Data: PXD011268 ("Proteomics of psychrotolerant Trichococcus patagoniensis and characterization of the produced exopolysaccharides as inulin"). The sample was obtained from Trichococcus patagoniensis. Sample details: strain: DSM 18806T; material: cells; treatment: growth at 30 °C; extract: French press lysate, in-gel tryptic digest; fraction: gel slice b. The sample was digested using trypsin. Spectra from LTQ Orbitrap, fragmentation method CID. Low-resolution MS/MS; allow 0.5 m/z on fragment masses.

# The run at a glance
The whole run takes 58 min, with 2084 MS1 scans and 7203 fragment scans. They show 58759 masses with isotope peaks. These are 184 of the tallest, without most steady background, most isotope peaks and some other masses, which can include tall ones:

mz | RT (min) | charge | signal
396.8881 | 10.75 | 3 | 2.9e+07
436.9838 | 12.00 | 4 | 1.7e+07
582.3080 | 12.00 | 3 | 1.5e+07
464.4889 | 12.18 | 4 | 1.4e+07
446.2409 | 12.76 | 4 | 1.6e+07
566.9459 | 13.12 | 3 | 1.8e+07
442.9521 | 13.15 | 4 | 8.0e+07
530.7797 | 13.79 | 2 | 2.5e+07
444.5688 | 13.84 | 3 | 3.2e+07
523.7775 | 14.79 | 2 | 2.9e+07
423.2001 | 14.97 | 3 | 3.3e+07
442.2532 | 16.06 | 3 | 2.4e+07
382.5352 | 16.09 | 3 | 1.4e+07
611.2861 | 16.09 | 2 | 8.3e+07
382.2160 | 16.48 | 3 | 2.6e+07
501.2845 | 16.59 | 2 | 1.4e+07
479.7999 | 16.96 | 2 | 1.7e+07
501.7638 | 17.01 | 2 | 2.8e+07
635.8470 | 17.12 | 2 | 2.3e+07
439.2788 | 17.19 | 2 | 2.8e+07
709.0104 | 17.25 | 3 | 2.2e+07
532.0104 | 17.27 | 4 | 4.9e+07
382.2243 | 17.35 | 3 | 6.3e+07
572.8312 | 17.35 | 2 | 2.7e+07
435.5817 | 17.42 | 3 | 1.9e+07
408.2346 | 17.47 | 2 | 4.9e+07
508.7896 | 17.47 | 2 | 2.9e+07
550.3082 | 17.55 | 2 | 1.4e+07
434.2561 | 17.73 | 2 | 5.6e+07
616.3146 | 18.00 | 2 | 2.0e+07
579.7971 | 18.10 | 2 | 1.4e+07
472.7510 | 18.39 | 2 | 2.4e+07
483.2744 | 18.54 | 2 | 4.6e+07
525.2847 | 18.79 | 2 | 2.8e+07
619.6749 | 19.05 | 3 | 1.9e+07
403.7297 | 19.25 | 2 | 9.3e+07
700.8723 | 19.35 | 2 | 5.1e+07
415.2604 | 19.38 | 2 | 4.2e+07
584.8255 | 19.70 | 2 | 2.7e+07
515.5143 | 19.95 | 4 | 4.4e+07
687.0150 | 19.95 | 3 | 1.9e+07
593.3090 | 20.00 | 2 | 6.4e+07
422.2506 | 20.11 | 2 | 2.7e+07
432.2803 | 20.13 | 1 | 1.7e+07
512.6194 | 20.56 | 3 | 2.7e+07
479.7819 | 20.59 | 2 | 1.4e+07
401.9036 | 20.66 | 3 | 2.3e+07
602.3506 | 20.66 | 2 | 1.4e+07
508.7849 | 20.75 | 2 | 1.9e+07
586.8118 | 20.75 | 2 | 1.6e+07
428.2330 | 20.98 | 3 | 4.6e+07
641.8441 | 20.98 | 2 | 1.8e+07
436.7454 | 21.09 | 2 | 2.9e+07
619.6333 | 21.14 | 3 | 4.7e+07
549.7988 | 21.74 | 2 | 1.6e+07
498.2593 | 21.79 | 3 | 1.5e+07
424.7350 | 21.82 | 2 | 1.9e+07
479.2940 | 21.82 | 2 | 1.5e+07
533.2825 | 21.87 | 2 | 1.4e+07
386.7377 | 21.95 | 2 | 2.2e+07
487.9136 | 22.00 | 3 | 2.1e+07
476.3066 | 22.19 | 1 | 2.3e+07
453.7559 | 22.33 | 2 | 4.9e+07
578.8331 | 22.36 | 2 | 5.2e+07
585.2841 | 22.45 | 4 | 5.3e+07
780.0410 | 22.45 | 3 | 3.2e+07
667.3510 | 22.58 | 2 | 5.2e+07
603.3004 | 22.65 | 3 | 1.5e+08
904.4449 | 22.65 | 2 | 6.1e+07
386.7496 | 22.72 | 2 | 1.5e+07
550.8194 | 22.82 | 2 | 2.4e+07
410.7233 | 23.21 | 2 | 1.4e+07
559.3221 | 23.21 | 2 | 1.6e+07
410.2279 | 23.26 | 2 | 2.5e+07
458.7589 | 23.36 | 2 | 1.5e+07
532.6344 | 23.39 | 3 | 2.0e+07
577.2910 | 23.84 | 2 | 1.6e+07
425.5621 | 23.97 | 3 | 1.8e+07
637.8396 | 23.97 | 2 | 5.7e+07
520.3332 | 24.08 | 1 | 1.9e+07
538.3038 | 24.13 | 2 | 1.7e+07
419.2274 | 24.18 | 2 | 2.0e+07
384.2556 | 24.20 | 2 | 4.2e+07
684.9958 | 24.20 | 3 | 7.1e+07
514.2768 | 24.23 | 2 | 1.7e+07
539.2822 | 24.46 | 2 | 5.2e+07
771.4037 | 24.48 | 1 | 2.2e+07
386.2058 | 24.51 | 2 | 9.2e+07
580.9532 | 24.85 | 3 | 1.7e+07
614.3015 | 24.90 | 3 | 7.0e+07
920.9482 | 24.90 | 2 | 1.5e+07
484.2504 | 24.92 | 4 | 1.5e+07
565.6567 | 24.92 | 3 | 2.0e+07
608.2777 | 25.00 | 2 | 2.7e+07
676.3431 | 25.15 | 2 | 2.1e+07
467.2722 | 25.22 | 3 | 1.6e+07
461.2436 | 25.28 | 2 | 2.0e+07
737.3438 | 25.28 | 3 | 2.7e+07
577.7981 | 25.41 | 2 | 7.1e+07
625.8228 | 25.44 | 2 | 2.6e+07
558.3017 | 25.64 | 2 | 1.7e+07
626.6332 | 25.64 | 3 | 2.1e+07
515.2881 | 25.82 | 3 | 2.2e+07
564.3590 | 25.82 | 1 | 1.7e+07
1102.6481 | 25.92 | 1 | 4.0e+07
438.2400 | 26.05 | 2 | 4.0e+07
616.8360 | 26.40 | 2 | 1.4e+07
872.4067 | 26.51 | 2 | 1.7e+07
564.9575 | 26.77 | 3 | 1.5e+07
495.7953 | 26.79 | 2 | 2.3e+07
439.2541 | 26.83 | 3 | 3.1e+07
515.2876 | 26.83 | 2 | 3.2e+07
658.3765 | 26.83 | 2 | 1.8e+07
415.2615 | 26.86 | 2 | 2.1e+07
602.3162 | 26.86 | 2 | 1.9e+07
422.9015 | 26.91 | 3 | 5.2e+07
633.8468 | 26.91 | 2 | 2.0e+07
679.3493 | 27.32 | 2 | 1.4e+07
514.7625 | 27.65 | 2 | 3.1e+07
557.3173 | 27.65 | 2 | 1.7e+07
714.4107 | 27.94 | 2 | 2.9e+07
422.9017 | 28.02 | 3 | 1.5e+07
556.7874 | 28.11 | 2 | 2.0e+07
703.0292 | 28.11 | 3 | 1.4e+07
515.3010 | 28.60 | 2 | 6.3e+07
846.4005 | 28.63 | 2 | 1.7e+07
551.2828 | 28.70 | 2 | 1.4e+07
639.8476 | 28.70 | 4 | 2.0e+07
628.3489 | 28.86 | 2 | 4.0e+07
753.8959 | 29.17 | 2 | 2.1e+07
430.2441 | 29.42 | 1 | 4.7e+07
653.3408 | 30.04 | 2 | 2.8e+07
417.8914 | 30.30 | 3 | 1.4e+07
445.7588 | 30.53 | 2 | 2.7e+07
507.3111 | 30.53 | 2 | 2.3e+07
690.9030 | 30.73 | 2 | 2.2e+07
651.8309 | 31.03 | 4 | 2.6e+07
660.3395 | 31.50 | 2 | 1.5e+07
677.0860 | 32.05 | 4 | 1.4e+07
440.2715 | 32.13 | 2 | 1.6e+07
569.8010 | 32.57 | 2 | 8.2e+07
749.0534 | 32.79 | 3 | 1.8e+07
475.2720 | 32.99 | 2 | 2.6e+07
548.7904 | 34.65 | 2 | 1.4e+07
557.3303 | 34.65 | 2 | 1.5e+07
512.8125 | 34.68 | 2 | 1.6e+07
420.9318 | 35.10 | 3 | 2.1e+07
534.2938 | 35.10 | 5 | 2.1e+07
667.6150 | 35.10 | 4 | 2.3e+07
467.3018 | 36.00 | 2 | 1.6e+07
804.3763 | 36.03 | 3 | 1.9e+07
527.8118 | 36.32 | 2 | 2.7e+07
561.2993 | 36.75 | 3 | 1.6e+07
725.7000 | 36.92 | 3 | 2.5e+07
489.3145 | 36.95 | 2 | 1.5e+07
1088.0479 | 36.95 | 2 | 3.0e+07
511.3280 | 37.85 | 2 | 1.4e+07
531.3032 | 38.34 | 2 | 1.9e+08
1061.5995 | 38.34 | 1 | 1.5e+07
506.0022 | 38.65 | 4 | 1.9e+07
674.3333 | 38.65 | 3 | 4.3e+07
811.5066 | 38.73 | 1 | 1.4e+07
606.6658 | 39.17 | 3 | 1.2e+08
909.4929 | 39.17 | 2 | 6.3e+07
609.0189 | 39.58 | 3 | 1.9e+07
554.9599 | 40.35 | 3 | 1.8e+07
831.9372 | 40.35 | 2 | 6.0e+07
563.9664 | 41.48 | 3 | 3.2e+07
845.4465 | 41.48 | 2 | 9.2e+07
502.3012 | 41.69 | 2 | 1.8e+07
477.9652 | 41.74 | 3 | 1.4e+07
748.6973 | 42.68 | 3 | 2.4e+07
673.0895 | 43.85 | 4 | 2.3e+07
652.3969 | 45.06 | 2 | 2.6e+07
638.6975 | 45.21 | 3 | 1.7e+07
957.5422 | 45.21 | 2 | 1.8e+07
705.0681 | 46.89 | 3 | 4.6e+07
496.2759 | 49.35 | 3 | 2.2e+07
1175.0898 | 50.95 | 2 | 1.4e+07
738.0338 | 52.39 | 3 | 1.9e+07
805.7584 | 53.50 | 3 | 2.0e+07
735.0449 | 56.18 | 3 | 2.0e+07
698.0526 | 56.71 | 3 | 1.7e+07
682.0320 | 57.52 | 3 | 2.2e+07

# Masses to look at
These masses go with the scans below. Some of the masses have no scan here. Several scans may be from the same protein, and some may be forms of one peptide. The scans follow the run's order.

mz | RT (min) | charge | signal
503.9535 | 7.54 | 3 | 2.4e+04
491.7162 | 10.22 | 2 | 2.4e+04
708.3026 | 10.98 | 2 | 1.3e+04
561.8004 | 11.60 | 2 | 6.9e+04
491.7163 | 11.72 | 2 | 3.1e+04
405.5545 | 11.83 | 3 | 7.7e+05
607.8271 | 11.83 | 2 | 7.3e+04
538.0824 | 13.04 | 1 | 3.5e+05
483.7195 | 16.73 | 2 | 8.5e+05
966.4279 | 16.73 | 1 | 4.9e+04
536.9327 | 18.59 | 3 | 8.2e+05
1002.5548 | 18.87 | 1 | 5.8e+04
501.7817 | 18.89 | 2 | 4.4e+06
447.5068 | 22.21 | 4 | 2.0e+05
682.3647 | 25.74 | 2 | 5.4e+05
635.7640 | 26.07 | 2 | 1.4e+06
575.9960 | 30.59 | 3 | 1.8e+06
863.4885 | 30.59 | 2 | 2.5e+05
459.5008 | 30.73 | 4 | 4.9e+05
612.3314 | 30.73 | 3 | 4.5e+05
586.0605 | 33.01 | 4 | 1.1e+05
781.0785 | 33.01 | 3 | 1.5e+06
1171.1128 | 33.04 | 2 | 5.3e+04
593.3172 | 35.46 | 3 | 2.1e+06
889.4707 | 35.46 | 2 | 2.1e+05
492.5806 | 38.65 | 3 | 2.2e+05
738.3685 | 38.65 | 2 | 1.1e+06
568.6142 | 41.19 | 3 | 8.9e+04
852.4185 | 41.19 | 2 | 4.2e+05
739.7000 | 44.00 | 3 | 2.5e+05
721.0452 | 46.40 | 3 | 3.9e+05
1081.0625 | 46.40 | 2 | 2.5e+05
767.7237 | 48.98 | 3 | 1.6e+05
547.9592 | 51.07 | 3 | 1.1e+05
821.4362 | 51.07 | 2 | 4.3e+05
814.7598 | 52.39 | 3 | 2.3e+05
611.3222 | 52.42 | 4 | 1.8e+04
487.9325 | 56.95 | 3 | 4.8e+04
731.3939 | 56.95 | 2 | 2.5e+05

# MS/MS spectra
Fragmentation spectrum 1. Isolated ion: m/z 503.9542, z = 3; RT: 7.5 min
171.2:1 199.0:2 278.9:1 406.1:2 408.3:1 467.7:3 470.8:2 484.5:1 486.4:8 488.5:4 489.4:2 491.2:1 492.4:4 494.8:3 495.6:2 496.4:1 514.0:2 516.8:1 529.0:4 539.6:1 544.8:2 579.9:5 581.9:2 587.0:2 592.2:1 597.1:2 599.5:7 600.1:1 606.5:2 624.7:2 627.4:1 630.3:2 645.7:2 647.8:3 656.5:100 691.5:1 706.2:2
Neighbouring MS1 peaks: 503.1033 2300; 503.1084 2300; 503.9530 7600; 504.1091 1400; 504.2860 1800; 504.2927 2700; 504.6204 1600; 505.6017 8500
Top candidate: VVERGDHETLVKK [0.75]
Peak labels: y11++ at 656.5

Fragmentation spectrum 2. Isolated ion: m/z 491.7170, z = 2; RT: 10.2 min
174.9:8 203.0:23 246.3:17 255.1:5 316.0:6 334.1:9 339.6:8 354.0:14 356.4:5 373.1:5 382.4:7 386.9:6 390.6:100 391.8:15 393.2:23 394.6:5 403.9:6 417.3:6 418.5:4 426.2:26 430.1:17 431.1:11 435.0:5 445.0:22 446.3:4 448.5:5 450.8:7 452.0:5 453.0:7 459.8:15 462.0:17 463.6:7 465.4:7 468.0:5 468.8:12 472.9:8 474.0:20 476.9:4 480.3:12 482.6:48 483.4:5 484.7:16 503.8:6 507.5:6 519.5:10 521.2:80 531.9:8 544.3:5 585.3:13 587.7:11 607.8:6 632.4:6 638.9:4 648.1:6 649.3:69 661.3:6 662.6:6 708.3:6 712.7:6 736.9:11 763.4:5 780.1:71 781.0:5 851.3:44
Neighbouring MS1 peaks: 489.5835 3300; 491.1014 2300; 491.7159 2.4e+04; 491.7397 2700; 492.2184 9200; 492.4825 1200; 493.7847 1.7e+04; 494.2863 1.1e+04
Top candidate: MAMQQM[Oxidation]AR [0.99]
Peak labels: b2 at 203.0, y2 at 246.3, b3-H2O at 316.0, b3 at 334.1, y6++ at 390.6, y3 at 393.2, y7++ at 426.2, b4-NH3 at 445.0, b4 at 462.0, p-H2O++ at 482.6, y4 at 521.2, y5 at 649.3, y6 at 780.1, y6 iso1 at 781.0, y7 at 851.3

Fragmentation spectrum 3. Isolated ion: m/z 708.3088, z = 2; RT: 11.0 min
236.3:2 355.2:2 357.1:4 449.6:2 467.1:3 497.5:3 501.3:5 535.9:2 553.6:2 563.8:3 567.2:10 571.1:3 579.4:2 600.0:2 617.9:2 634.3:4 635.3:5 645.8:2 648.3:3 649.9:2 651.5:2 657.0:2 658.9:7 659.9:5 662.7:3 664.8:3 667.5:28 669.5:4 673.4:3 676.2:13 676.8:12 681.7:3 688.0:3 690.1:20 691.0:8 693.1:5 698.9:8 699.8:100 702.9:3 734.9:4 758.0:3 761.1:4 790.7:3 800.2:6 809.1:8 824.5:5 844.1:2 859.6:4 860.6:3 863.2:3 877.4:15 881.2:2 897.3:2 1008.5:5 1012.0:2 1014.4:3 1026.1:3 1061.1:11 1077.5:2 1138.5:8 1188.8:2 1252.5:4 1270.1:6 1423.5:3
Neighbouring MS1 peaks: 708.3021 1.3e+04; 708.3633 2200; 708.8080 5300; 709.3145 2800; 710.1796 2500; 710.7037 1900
Top candidate: QFNESRDMM[Oxidation]NK [0.80]; or QFNESRDM[Oxidation]MNK [0.20]
These differ only in where the modification sits.
Peak labels, taking the likeliest candidate: b4-H2O at 501.3, b7 at 877.4, y7 at 897.3, b9-NH3 at 1138.5, b10-NH3 at 1252.5

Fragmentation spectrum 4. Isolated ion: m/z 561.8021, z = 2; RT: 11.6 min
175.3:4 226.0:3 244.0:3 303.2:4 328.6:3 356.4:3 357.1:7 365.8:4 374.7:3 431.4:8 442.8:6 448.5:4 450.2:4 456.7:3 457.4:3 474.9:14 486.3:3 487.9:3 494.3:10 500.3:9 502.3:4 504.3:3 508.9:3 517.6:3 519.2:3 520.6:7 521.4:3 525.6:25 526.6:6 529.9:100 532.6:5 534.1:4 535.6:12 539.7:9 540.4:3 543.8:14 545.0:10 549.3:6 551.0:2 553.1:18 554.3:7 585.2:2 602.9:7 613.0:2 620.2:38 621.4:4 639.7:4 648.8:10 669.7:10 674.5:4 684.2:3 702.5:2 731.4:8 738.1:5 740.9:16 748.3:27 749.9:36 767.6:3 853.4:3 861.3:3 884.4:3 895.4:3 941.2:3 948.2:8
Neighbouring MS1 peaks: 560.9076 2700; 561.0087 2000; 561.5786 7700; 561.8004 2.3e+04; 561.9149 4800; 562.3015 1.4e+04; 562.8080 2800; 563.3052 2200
Top candidate: SSSIQGIM[Oxidation]KR [0.99]
Peak labels: b3-H2O at 244.0, b4-H2O at 357.1, y7++ at 431.4, y3 at 450.2, y8++ or b9++ at 474.9, y5 at 620.2, y6 at 748.3, y7 at 861.3

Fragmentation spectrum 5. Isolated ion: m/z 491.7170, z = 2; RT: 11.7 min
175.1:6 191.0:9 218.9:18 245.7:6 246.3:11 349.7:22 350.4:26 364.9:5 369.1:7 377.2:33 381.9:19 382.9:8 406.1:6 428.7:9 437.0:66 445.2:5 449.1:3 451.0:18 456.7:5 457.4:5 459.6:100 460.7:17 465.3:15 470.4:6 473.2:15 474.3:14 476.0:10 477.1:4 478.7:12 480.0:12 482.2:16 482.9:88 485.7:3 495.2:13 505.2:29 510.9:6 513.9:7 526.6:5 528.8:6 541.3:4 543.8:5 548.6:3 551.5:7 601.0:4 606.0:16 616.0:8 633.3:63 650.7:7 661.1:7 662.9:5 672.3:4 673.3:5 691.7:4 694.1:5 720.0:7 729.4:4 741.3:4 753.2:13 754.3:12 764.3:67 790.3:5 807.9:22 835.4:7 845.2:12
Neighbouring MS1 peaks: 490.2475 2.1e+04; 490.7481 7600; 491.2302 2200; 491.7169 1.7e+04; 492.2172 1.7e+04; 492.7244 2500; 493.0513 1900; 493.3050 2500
Top candidate: M[Oxidation]AMQQMAR [0.99]
Peak labels: y1 at 175.1, a2 at 191.0, b2 at 218.9, y2 at 246.3, y3 at 377.2, p-H2O++ at 482.9, y4 at 505.2, y5 at 633.3, y6 at 764.3, b7-H2O at 790.3, y7 at 835.4

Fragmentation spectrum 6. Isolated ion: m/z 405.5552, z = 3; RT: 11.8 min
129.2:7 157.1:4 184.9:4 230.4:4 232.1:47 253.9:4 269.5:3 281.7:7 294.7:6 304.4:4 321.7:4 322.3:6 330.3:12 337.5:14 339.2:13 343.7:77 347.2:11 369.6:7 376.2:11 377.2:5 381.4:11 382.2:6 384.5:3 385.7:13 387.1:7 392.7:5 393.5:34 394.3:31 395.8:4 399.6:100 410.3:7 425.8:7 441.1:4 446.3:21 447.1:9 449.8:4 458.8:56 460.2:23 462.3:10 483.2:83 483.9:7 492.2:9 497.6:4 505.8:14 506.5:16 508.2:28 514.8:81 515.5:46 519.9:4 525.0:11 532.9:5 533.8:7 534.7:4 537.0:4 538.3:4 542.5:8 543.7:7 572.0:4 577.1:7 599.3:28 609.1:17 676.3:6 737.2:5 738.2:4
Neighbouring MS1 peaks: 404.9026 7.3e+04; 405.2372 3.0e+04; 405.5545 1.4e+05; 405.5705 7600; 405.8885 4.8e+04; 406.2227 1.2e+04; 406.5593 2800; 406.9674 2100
Top candidate: QAVEQAKLDGR [0.99]
Peak labels: y1-H2O at 157.1, y2 at 232.1, y5++ at 294.7, y6++ at 330.3, y9+++ at 339.2, y3 at 347.2, y7++ at 394.3, p-H2O+++ at 399.6, y8++ at 458.8, y4 at 460.2, b9++ at 492.2, y9++ at 508.2

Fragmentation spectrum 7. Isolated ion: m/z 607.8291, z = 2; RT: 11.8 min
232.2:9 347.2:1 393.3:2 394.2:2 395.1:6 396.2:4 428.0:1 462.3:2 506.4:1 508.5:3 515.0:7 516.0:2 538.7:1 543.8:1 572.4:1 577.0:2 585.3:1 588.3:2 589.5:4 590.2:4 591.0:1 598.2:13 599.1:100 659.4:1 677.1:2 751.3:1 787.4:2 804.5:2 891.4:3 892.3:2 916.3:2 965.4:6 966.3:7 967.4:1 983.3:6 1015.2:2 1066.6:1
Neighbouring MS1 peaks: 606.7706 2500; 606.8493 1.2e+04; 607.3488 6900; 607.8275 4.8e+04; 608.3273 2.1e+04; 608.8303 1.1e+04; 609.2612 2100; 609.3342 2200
The same neutral mass as scan 6, at another charge and at about the same time. The peaks in common include scan 6's y2, y7++ and y9++.
Top candidate: QAVEQAKLDGR [0.99]
Peak labels: y2 at 232.2, y7++ at 394.2, y9++ at 508.5, p-H2O++ at 599.1, y7 at 787.4, b9-H2O at 965.4, b9-NH3 at 966.3, b9-NH3 iso1 at 967.4, b9 at 983.3

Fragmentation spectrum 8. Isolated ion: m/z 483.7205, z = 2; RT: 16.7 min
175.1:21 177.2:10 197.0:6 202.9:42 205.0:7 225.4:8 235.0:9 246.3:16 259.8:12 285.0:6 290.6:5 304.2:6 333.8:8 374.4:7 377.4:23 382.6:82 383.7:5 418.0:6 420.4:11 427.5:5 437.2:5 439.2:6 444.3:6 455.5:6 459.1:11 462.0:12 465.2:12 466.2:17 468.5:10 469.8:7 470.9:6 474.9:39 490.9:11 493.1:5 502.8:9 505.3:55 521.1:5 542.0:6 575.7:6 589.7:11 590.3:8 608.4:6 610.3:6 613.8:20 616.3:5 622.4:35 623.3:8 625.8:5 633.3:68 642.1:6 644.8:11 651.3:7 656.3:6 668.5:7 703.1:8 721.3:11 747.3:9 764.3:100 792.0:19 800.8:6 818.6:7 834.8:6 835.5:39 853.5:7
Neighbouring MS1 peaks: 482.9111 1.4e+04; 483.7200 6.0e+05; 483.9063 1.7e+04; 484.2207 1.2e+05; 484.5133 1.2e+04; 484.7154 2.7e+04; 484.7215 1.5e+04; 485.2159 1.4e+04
Relative to scan 2, the neutral mass is about 15.99 Da lighter. Recurring here: scan 2's b2, b4 and y2. Moved by the same mass, divided by the ion's charge: that scan's y3 to 377.4, y4 to 505.3, y5 to 633.3, y6 to 764.3, y6++ to 382.6.
Top candidate: MAMQQMAR [0.99]
Peak labels: y1 or a2 at 175.1, b2 at 202.9, y2 at 246.3, y3 at 377.4, y6++ at 382.6, b4-H2O at 444.3, b4 at 462.0, p-H2O++ at 474.9, y4 at 505.3, b5 at 590.3, y5-NH3 at 616.3, y5 at 633.3, b6 at 721.3, y6-NH3 at 747.3, y6 at 764.3, y7 at 835.5

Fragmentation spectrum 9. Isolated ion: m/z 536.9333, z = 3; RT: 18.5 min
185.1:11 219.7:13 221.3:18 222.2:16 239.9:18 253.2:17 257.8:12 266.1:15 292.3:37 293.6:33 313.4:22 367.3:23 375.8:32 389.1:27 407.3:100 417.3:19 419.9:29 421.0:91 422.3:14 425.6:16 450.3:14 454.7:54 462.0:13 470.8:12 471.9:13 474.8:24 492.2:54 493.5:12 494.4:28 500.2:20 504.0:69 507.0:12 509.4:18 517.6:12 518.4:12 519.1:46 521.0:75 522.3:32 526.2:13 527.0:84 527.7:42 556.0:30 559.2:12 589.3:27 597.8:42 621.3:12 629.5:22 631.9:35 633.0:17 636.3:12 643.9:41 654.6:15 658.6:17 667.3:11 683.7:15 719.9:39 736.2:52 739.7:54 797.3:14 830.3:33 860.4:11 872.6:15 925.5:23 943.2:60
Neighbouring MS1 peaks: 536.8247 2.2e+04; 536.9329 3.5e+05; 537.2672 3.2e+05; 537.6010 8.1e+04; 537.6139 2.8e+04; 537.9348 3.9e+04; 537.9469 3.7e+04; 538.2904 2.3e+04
Top candidate: no confident match

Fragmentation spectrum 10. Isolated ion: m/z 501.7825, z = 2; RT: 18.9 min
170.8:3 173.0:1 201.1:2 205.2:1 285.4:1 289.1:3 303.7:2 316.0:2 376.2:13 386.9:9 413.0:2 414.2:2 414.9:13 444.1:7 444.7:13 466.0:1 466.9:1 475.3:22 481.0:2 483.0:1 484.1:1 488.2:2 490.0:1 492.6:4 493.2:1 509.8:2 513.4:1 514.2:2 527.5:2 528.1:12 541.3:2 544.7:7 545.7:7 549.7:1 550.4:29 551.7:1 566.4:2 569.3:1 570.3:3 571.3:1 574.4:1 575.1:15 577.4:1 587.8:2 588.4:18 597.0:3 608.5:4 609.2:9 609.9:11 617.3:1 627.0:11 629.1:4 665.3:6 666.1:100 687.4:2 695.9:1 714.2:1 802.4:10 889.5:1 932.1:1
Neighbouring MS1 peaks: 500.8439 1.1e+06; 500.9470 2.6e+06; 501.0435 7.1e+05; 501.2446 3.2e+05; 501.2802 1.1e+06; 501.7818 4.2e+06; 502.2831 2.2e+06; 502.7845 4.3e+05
Top candidate: ISDVIVSNR [0.99]
Peak labels: y2 at 289.1, b3 at 316.0, y3 at 376.2, y4 at 475.3, b5 at 528.1, y5-H2O at 570.3, y5 at 588.4, b6-H2O at 609.2, y7 at 802.4

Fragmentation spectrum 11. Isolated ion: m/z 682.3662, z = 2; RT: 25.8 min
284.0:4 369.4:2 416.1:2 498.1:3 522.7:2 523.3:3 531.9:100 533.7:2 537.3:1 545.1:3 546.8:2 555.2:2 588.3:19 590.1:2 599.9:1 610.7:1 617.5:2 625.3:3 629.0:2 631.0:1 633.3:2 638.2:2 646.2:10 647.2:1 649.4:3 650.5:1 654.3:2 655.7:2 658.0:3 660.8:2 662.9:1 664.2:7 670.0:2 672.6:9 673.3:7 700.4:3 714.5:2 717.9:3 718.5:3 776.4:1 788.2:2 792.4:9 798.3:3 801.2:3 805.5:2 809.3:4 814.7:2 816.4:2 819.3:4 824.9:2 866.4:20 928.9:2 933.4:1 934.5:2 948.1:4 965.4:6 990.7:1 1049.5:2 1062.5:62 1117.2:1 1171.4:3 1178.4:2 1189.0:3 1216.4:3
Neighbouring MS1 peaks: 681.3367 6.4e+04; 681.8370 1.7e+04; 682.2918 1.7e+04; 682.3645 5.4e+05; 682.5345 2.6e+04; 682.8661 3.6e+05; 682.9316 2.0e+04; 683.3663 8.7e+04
Top candidate: STIPVGYTEQIR [0.99]
Peak labels: b3-H2O at 284.0, y3 at 416.1, b5 at 498.1, y9++ at 531.9, y4 at 545.1, b6 at 555.2, y10++ at 588.3, y5 at 646.2, y5 iso1 at 647.2, p-H2O++ at 673.3, b7-H2O at 700.4, y6-NH3 at 792.4, y6 at 809.3, b8 at 819.3, y7 at 866.4, y8 at 965.4, y9 at 1062.5, b11-H2O at 1171.4

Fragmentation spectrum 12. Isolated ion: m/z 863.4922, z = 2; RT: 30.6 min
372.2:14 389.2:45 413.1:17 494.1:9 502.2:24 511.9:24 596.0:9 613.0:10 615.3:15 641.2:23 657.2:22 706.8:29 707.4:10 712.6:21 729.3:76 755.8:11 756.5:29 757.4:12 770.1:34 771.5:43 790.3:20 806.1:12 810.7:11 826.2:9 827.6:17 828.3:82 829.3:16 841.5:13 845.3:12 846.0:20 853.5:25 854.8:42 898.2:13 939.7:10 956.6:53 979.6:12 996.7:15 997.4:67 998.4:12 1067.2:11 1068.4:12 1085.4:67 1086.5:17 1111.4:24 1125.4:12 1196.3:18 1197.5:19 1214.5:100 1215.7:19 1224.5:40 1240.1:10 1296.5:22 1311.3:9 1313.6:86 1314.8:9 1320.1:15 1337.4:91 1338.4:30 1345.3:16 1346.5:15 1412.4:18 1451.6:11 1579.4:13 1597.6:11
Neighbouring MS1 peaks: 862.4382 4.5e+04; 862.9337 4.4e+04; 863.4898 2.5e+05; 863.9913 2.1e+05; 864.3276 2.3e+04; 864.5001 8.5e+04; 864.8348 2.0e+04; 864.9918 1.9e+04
Top candidate: ALEVVEEKVNLINQK [0.99]
Peak labels: y3 at 389.2, b4 at 413.1, b5-H2O at 494.1, y4 at 502.2, y5 at 615.3, b6 at 641.2, y11++ at 657.2, y12++ at 706.8, y6 at 729.3, b7 at 770.1, y13++ at 771.5, b14++ at 790.3, y7 at 828.3, y7 iso1 at 829.3, p-H2O++ at 854.8, y8 at 956.6, b9 at 997.4, b9 iso1 at 998.4, y9 at 1085.4, y9 iso1 at 1086.5, b10 at 1111.4, y10 at 1214.5, b11 at 1224.5, y11 at 1313.6, b13 at 1451.6

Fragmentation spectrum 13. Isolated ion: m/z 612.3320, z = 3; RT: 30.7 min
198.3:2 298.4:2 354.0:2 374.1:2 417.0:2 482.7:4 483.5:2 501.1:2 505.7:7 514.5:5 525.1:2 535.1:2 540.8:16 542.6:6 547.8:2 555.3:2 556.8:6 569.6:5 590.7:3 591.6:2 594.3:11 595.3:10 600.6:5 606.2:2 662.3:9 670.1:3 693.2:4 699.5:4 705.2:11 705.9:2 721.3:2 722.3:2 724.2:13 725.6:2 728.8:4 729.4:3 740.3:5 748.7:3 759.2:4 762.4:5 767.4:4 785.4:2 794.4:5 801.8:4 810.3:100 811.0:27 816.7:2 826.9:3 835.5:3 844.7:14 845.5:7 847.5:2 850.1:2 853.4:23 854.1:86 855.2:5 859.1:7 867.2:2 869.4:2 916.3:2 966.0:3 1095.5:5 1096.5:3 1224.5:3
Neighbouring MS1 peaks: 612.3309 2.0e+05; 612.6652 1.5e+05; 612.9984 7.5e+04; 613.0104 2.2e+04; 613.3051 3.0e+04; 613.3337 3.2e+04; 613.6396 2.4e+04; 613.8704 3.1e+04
Top candidate: KSPIADKEIEEYLATK [0.99]
Peak labels: y14+++ at 540.8, b6-H2O at 594.3, y12++ at 705.2, y6 at 724.2, b7 at 740.3, b14++ at 794.4, y14++ at 810.3, b15++ or y15-H2O++ at 844.7, y7 at 853.4, y15++ at 854.1, b8 at 869.4, y9 at 1095.5, y9 iso1 at 1096.5

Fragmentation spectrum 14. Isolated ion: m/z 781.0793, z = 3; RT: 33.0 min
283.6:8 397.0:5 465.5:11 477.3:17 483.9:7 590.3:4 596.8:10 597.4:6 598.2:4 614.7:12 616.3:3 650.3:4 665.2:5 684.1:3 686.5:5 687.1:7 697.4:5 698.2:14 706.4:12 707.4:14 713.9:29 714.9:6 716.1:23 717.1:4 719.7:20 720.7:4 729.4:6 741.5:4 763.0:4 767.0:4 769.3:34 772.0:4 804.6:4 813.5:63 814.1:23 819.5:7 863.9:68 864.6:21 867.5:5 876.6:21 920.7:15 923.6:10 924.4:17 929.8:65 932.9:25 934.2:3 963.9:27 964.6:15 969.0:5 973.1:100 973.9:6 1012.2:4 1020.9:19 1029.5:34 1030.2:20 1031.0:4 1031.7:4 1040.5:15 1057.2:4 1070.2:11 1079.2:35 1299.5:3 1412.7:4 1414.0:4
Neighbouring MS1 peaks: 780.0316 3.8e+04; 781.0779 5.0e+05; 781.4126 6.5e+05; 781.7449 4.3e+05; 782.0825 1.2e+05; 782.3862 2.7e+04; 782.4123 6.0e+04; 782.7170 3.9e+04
Top candidate: AIVLSMTPAERENPELLSQSR [0.99]
Peak labels: y8++ at 465.5, y4 at 477.3, y5 at 590.3, b6-H2O at 597.4, y11++ at 665.2, y6-NH3 at 686.5, b13-H2O++ at 698.2, y12++ at 729.4, y14-H2O++ at 804.6, b8 or y14++ at 813.5, y15++ at 863.9, b16++ at 876.6, y16-H2O++ at 920.7, b17-H2O++ or b17-NH3++ at 924.4, y16++ or y8 at 929.8, b17++ at 932.9, y17++ at 973.1, y18++ at 1029.5, b19-H2O++ at 1031.7, b19++ at 1040.5, y19-H2O++ at 1070.2, y19++ at 1079.2, b13 at 1412.7

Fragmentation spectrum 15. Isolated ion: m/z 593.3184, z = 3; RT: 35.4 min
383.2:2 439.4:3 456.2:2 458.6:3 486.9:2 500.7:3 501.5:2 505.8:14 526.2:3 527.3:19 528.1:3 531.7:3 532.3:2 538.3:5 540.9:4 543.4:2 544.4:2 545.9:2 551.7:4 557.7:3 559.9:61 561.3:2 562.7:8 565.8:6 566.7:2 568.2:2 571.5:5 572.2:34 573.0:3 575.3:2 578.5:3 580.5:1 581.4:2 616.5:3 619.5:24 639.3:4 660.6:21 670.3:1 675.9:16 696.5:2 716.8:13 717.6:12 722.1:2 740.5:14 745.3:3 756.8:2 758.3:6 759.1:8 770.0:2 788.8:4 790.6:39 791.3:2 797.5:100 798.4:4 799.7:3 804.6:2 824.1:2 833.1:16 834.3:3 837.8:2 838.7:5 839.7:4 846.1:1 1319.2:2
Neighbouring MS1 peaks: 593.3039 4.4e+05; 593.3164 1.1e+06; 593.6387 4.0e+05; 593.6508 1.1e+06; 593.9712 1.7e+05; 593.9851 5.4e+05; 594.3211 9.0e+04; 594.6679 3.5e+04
Top candidate: LANELLDVEDKVYTR [0.99]
Peak labels: y4 at 538.3, y9++ at 562.7, y10++ at 619.5, y11++ at 675.9, y12++ at 740.5, y13++ at 797.5, y14++ at 833.1

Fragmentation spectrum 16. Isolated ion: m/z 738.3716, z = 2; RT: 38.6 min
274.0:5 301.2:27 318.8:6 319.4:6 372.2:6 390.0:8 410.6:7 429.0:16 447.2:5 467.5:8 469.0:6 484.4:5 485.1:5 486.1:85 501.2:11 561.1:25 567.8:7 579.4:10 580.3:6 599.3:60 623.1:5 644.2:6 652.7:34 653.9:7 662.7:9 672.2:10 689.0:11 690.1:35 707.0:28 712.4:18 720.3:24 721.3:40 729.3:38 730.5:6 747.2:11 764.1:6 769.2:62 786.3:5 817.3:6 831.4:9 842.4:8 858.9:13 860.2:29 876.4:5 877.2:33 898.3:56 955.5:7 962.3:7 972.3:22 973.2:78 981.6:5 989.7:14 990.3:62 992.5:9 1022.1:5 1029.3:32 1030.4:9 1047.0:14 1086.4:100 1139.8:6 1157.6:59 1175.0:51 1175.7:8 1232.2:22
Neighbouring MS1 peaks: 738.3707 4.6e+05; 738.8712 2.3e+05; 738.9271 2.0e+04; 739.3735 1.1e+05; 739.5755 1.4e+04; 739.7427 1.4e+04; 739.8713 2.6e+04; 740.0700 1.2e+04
Top candidate: GNFAGMEGLLGQGPK [0.99]
Peak labels: y3 at 301.2, b4-H2O at 372.2, b4 at 390.0, y4 or b5-H2O at 429.0, b5 at 447.2, y5-NH3 at 469.0, y5 at 486.1, b6-NH3 at 561.1, y12++ at 579.4, y6 at 599.3, y13++ at 652.7, b7-H2O at 689.0, b7 at 707.0, y7 at 712.4, p-H2O++ at 729.3, b8-NH3 at 747.2, b8 at 764.1, y8 at 769.2, b9-NH3 at 860.2, b9 at 877.2, y9 at 898.3, a10 at 962.3, b10-H2O at 972.3, b10 at 990.3, y10 at 1029.3, y11 at 1086.4, y12 at 1157.6, b13 at 1232.2

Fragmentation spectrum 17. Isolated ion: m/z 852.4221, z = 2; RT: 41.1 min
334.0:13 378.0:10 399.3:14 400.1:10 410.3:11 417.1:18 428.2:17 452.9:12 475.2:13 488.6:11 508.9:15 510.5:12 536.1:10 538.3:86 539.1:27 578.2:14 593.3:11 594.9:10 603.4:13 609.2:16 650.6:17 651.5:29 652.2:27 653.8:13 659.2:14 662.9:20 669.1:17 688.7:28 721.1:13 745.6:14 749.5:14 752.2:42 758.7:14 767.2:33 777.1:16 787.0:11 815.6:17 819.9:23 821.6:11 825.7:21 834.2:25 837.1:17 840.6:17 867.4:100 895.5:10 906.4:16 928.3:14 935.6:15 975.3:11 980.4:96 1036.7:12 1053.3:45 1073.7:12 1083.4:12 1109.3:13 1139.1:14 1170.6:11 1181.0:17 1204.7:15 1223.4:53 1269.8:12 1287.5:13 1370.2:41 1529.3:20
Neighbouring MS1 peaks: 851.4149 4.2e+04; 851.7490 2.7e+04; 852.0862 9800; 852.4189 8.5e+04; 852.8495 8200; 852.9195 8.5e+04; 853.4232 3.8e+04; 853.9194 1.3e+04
Top candidate: VAYFNELDTYAEIR [0.99]
Peak labels: b3 at 334.0, y3 at 417.1, b5-NH3 at 578.2, b5 at 594.9, y6 at 752.2, y12++ at 767.2, b7 at 837.1, y7 at 867.4, y8 at 980.4, b9 at 1053.3, y9 at 1109.3, y10 at 1223.4, b11 at 1287.5, y11 at 1370.2

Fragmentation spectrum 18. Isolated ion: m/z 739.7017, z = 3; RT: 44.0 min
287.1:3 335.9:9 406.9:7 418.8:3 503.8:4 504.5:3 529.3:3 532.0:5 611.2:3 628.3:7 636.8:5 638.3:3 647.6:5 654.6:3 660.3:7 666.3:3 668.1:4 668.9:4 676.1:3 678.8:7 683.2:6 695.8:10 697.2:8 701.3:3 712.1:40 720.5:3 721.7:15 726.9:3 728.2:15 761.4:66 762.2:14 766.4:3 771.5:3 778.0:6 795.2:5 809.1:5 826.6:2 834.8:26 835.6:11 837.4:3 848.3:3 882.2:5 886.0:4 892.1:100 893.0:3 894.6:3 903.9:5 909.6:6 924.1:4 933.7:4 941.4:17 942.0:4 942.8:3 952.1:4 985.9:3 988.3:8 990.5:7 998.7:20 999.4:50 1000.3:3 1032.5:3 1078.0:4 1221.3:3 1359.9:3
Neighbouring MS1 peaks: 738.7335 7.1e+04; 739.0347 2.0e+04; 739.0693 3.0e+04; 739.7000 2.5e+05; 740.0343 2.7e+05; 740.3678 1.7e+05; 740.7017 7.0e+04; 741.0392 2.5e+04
Top candidate: GYDVNFVSNFTDVDDKIIR [0.99]
Peak labels: b3 at 335.9, y4 at 529.3, b5-NH3 at 532.0, y10++ at 611.2, b6 at 695.8, y12++ at 712.1, y13++ at 761.4, b7 at 795.2, y14++ at 834.8, b8 at 882.2, y15++ at 892.1, y16++ at 941.4, y17++ at 999.4

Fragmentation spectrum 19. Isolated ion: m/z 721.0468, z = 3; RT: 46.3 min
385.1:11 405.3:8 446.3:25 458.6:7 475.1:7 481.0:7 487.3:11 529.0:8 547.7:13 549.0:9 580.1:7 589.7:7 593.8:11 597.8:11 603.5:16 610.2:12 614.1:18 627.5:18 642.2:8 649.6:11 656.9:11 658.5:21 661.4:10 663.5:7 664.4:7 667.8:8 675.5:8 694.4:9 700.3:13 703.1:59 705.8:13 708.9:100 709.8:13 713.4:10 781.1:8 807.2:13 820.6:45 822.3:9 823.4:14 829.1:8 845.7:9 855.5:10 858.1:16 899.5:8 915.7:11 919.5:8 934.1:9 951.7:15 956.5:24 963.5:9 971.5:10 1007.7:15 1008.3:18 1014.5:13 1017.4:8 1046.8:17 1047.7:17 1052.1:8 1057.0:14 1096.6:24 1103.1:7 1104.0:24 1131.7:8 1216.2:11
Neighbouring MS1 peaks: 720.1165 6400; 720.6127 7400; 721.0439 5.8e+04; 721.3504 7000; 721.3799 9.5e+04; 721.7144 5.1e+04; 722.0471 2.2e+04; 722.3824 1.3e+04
Top candidate: QLDFPVYALGTEANPVDIAK [0.99]
Peak labels: y4 at 446.3, b4-NH3 at 487.3, b11++ at 603.5, y6 at 642.2, b12++ at 667.8, b6 at 700.3, b13++ at 703.1, y15++ at 781.1, y16-H2O++ at 820.6, y9 at 956.5, b19++ or y19-H2O++ at 1008.3, y19++ at 1017.4, b9 at 1047.7

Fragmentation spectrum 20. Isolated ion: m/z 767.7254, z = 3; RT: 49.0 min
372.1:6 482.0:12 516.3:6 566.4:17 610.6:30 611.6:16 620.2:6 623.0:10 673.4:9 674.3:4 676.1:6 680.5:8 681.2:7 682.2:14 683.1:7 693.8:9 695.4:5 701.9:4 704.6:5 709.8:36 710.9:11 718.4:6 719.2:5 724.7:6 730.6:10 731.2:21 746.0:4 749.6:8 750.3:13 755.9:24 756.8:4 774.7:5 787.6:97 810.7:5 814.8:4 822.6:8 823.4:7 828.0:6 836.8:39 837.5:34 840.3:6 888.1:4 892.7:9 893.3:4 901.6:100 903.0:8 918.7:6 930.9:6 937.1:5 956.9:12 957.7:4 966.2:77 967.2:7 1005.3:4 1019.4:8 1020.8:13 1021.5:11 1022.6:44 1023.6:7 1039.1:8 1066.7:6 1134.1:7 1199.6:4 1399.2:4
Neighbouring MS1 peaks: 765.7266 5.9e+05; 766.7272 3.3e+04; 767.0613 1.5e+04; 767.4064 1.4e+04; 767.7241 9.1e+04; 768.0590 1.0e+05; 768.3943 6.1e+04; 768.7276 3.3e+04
Top candidate: EQLEEVLDTLTDREENVLR [0.99]
Peak labels: y9++ at 566.4, y10++ at 623.0, y11++ at 673.4, y17+++ at 682.2, b12++ at 693.8, y12++ at 731.2, y13++ at 787.6, y14++ or b14++ at 836.8, y15++ at 901.6, y16-H2O++ at 956.9, y16++ at 966.2, y17++ at 1022.6

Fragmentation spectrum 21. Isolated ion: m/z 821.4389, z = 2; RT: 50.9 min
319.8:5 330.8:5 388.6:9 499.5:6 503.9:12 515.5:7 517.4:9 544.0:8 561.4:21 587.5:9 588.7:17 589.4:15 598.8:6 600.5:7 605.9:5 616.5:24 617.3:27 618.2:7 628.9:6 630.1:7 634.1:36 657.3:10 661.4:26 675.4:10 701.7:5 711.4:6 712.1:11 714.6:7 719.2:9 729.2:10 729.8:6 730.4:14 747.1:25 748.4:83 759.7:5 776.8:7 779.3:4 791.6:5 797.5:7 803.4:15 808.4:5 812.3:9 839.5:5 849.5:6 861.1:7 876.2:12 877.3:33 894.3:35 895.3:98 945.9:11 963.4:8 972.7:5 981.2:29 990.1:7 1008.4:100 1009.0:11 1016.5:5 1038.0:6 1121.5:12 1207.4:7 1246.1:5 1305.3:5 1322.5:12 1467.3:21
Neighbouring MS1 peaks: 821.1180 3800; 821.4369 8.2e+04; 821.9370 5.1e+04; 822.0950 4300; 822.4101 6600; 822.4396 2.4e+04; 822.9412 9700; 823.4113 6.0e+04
Top candidate: YGVSNIIFSPEFLR [0.99]
Peak labels: b3 at 319.8, b5-NH3 at 503.9, y9++ at 561.4, b6 at 634.1, y5 or y11++ at 661.4, y12++ at 711.4, a7 at 719.2, b7-H2O at 729.2, b7 at 747.1, y6 at 748.4, p-H2O++ at 812.3, b8-H2O at 876.2, b8-NH3 or y7-H2O at 877.3, b8 at 894.3, y7 at 895.3, b9-H2O at 963.4, b9 at 981.2, y8 at 1008.4, y9 at 1121.5, b11 at 1207.4, y11 at 1322.5

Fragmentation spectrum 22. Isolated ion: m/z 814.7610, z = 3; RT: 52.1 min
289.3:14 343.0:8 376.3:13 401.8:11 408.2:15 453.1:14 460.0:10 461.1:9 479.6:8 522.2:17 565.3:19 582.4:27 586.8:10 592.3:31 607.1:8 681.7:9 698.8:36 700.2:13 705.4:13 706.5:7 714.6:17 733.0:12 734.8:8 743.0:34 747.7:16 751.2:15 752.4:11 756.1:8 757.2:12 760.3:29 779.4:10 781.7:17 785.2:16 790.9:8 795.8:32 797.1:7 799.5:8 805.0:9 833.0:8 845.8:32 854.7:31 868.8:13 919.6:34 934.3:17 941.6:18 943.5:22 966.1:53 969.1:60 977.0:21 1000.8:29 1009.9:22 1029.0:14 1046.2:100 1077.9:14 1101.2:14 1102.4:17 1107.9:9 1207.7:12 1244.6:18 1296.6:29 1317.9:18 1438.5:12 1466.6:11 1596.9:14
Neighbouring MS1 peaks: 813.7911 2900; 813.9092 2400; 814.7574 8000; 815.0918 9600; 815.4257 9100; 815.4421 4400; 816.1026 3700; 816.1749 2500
Top candidate: QLLANYEDVPNNLIGAIVESNR [0.90]
Peak labels: y2 at 289.3, y3 at 376.3, b4-H2O at 408.2, y9++ at 479.6, y13++ at 698.8, b13++ at 743.0, y15-H2O++ at 797.1, b14++ at 799.5, b16-H2O++ at 854.7, y9-NH3 at 941.6, b9 at 1046.2, b20++ at 1077.9, y20++ at 1101.2

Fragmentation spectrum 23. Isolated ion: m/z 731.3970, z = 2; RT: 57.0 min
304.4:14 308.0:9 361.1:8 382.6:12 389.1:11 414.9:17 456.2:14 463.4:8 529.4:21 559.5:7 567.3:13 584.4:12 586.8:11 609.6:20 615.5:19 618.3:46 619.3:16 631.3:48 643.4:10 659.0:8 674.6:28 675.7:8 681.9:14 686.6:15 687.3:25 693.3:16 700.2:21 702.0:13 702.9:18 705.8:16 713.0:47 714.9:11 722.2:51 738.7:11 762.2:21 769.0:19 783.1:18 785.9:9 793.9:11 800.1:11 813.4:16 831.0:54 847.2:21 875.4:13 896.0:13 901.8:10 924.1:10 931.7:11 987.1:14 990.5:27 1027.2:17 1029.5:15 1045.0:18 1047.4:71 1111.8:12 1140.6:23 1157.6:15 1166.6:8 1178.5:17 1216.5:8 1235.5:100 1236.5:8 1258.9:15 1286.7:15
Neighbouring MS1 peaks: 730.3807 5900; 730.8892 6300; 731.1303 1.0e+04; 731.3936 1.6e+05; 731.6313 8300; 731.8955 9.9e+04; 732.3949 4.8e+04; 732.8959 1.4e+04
Top candidate: ILGMGDLMTLIER [0.99]
Peak labels: y11++ at 618.3, y5 at 631.3, b7 at 700.2, p-H2O++ at 722.2, y6 at 762.2, y7 at 875.4, y8 at 990.5, y9 at 1047.4, y10 at 1178.5, y11 at 1235.5, y11 iso1 at 1236.5

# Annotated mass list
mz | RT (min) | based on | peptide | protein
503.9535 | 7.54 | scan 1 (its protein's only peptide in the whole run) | VVERGDHETLVKK (uncertain) | ATP-binding cassette subfamily B protein (A0A2T5IFQ7), if the peptide is right (rests on one peptide)
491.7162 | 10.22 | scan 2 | MAMQQM[Oxidation]AR | ffh
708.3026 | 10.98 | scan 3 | QFNESRDMM[Oxidation]NK (site uncertain) | ffh
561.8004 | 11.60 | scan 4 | SSSIQGIM[Oxidation]KR | UDP-glucose 6-dehydrogenase (A0A2T5IQ34)
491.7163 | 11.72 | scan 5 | M[Oxidation]AMQQMAR | ffh
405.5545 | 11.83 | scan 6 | QAVEQAKLDGR | ffh
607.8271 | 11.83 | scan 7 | QAVEQAKLDGR | ffh
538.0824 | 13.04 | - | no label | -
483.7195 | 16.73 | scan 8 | MAMQQMAR | ffh
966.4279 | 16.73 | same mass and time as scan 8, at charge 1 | MAMQQMAR | ffh
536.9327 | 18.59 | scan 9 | no label | -
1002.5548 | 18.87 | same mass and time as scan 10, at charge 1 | ISDVIVSNR | UDP-glucose 6-dehydrogenase (A0A2T5IQ34)
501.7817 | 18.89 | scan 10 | ISDVIVSNR | UDP-glucose 6-dehydrogenase (A0A2T5IQ34)
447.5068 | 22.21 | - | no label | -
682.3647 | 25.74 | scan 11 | STIPVGYTEQIR | UDP-glucose 6-dehydrogenase (A0A2T5IQ34)
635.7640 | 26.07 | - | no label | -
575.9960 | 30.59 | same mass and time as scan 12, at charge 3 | ALEVVEEKVNLINQK | UDP-glucose 6-dehydrogenase (A0A2T5IQ34)
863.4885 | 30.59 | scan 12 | ALEVVEEKVNLINQK | UDP-glucose 6-dehydrogenase (A0A2T5IQ34)
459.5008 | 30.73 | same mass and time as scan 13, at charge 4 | KSPIADKEIEEYLATK | UDP-glucose 6-dehydrogenase (A0A2T5IQ34)
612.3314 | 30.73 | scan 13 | KSPIADKEIEEYLATK | UDP-glucose 6-dehydrogenase (A0A2T5IQ34)
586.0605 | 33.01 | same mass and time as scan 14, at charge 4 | AIVLSMTPAERENPELLSQSR | ffh
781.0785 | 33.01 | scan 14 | AIVLSMTPAERENPELLSQSR | ffh
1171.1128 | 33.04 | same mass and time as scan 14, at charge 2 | AIVLSMTPAERENPELLSQSR | ffh
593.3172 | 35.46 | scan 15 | LANELLDVEDKVYTR | UDP-glucose 6-dehydrogenase (A0A2T5IQ34)
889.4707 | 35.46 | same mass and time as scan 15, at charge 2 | LANELLDVEDKVYTR | UDP-glucose 6-dehydrogenase (A0A2T5IQ34)
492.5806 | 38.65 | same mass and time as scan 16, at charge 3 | GNFAGMEGLLGQGPK | ffh
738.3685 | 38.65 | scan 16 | GNFAGMEGLLGQGPK | ffh
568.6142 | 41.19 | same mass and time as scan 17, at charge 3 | VAYFNELDTYAEIR | UDP-glucose 6-dehydrogenase (A0A2T5IQ34)
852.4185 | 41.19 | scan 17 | VAYFNELDTYAEIR | UDP-glucose 6-dehydrogenase (A0A2T5IQ34)
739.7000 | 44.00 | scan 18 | GYDVNFVSNFTDVDDKIIR | cysS
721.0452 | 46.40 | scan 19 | QLDFPVYALGTEANPVDIAK | ffh
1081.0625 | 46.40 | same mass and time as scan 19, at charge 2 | QLDFPVYALGTEANPVDIAK | ffh
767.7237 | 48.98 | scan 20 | EQLEEVLDTLTDREENVLR | sigA
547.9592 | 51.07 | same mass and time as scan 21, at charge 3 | YGVSNIIFSPEFLR | UDP-glucose 6-dehydrogenase (A0A2T5IQ34)
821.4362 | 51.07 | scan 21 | YGVSNIIFSPEFLR | UDP-glucose 6-dehydrogenase (A0A2T5IQ34)
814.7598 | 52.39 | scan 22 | QLLANYEDVPNNLIGAIVESNR | UDP-glucose 6-dehydrogenase (A0A2T5IQ34)
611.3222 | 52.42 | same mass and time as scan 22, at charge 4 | QLLANYEDVPNNLIGAIVESNR | UDP-glucose 6-dehydrogenase (A0A2T5IQ34)
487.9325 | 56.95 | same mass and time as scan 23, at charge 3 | ILGMGDLMTLIER | ffh
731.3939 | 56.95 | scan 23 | ILGMGDLMTLIER | ffh

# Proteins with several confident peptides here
- Scans 2, 3, 5, 6, 7, 8, 14, 16, 19 and 23: 7 peptides of Signal recognition particle protein (ffh, A0A2T5IAF9). These scans cover residues 155-185, 295-307, 378-398, 419-429, 433-447 and 453-460 of its 470 residues.
- Scans 4, 10, 11, 12, 13, 15, 17, 21 and 22: 9 peptides of UDP-glucose 6-dehydrogenase (C8U37_10235, A0A2T5IQ34). These scans cover residues 28-58, 118-129, 132-145, 209-222, 261-282, 316-325 and 360-383 of its 389 residues.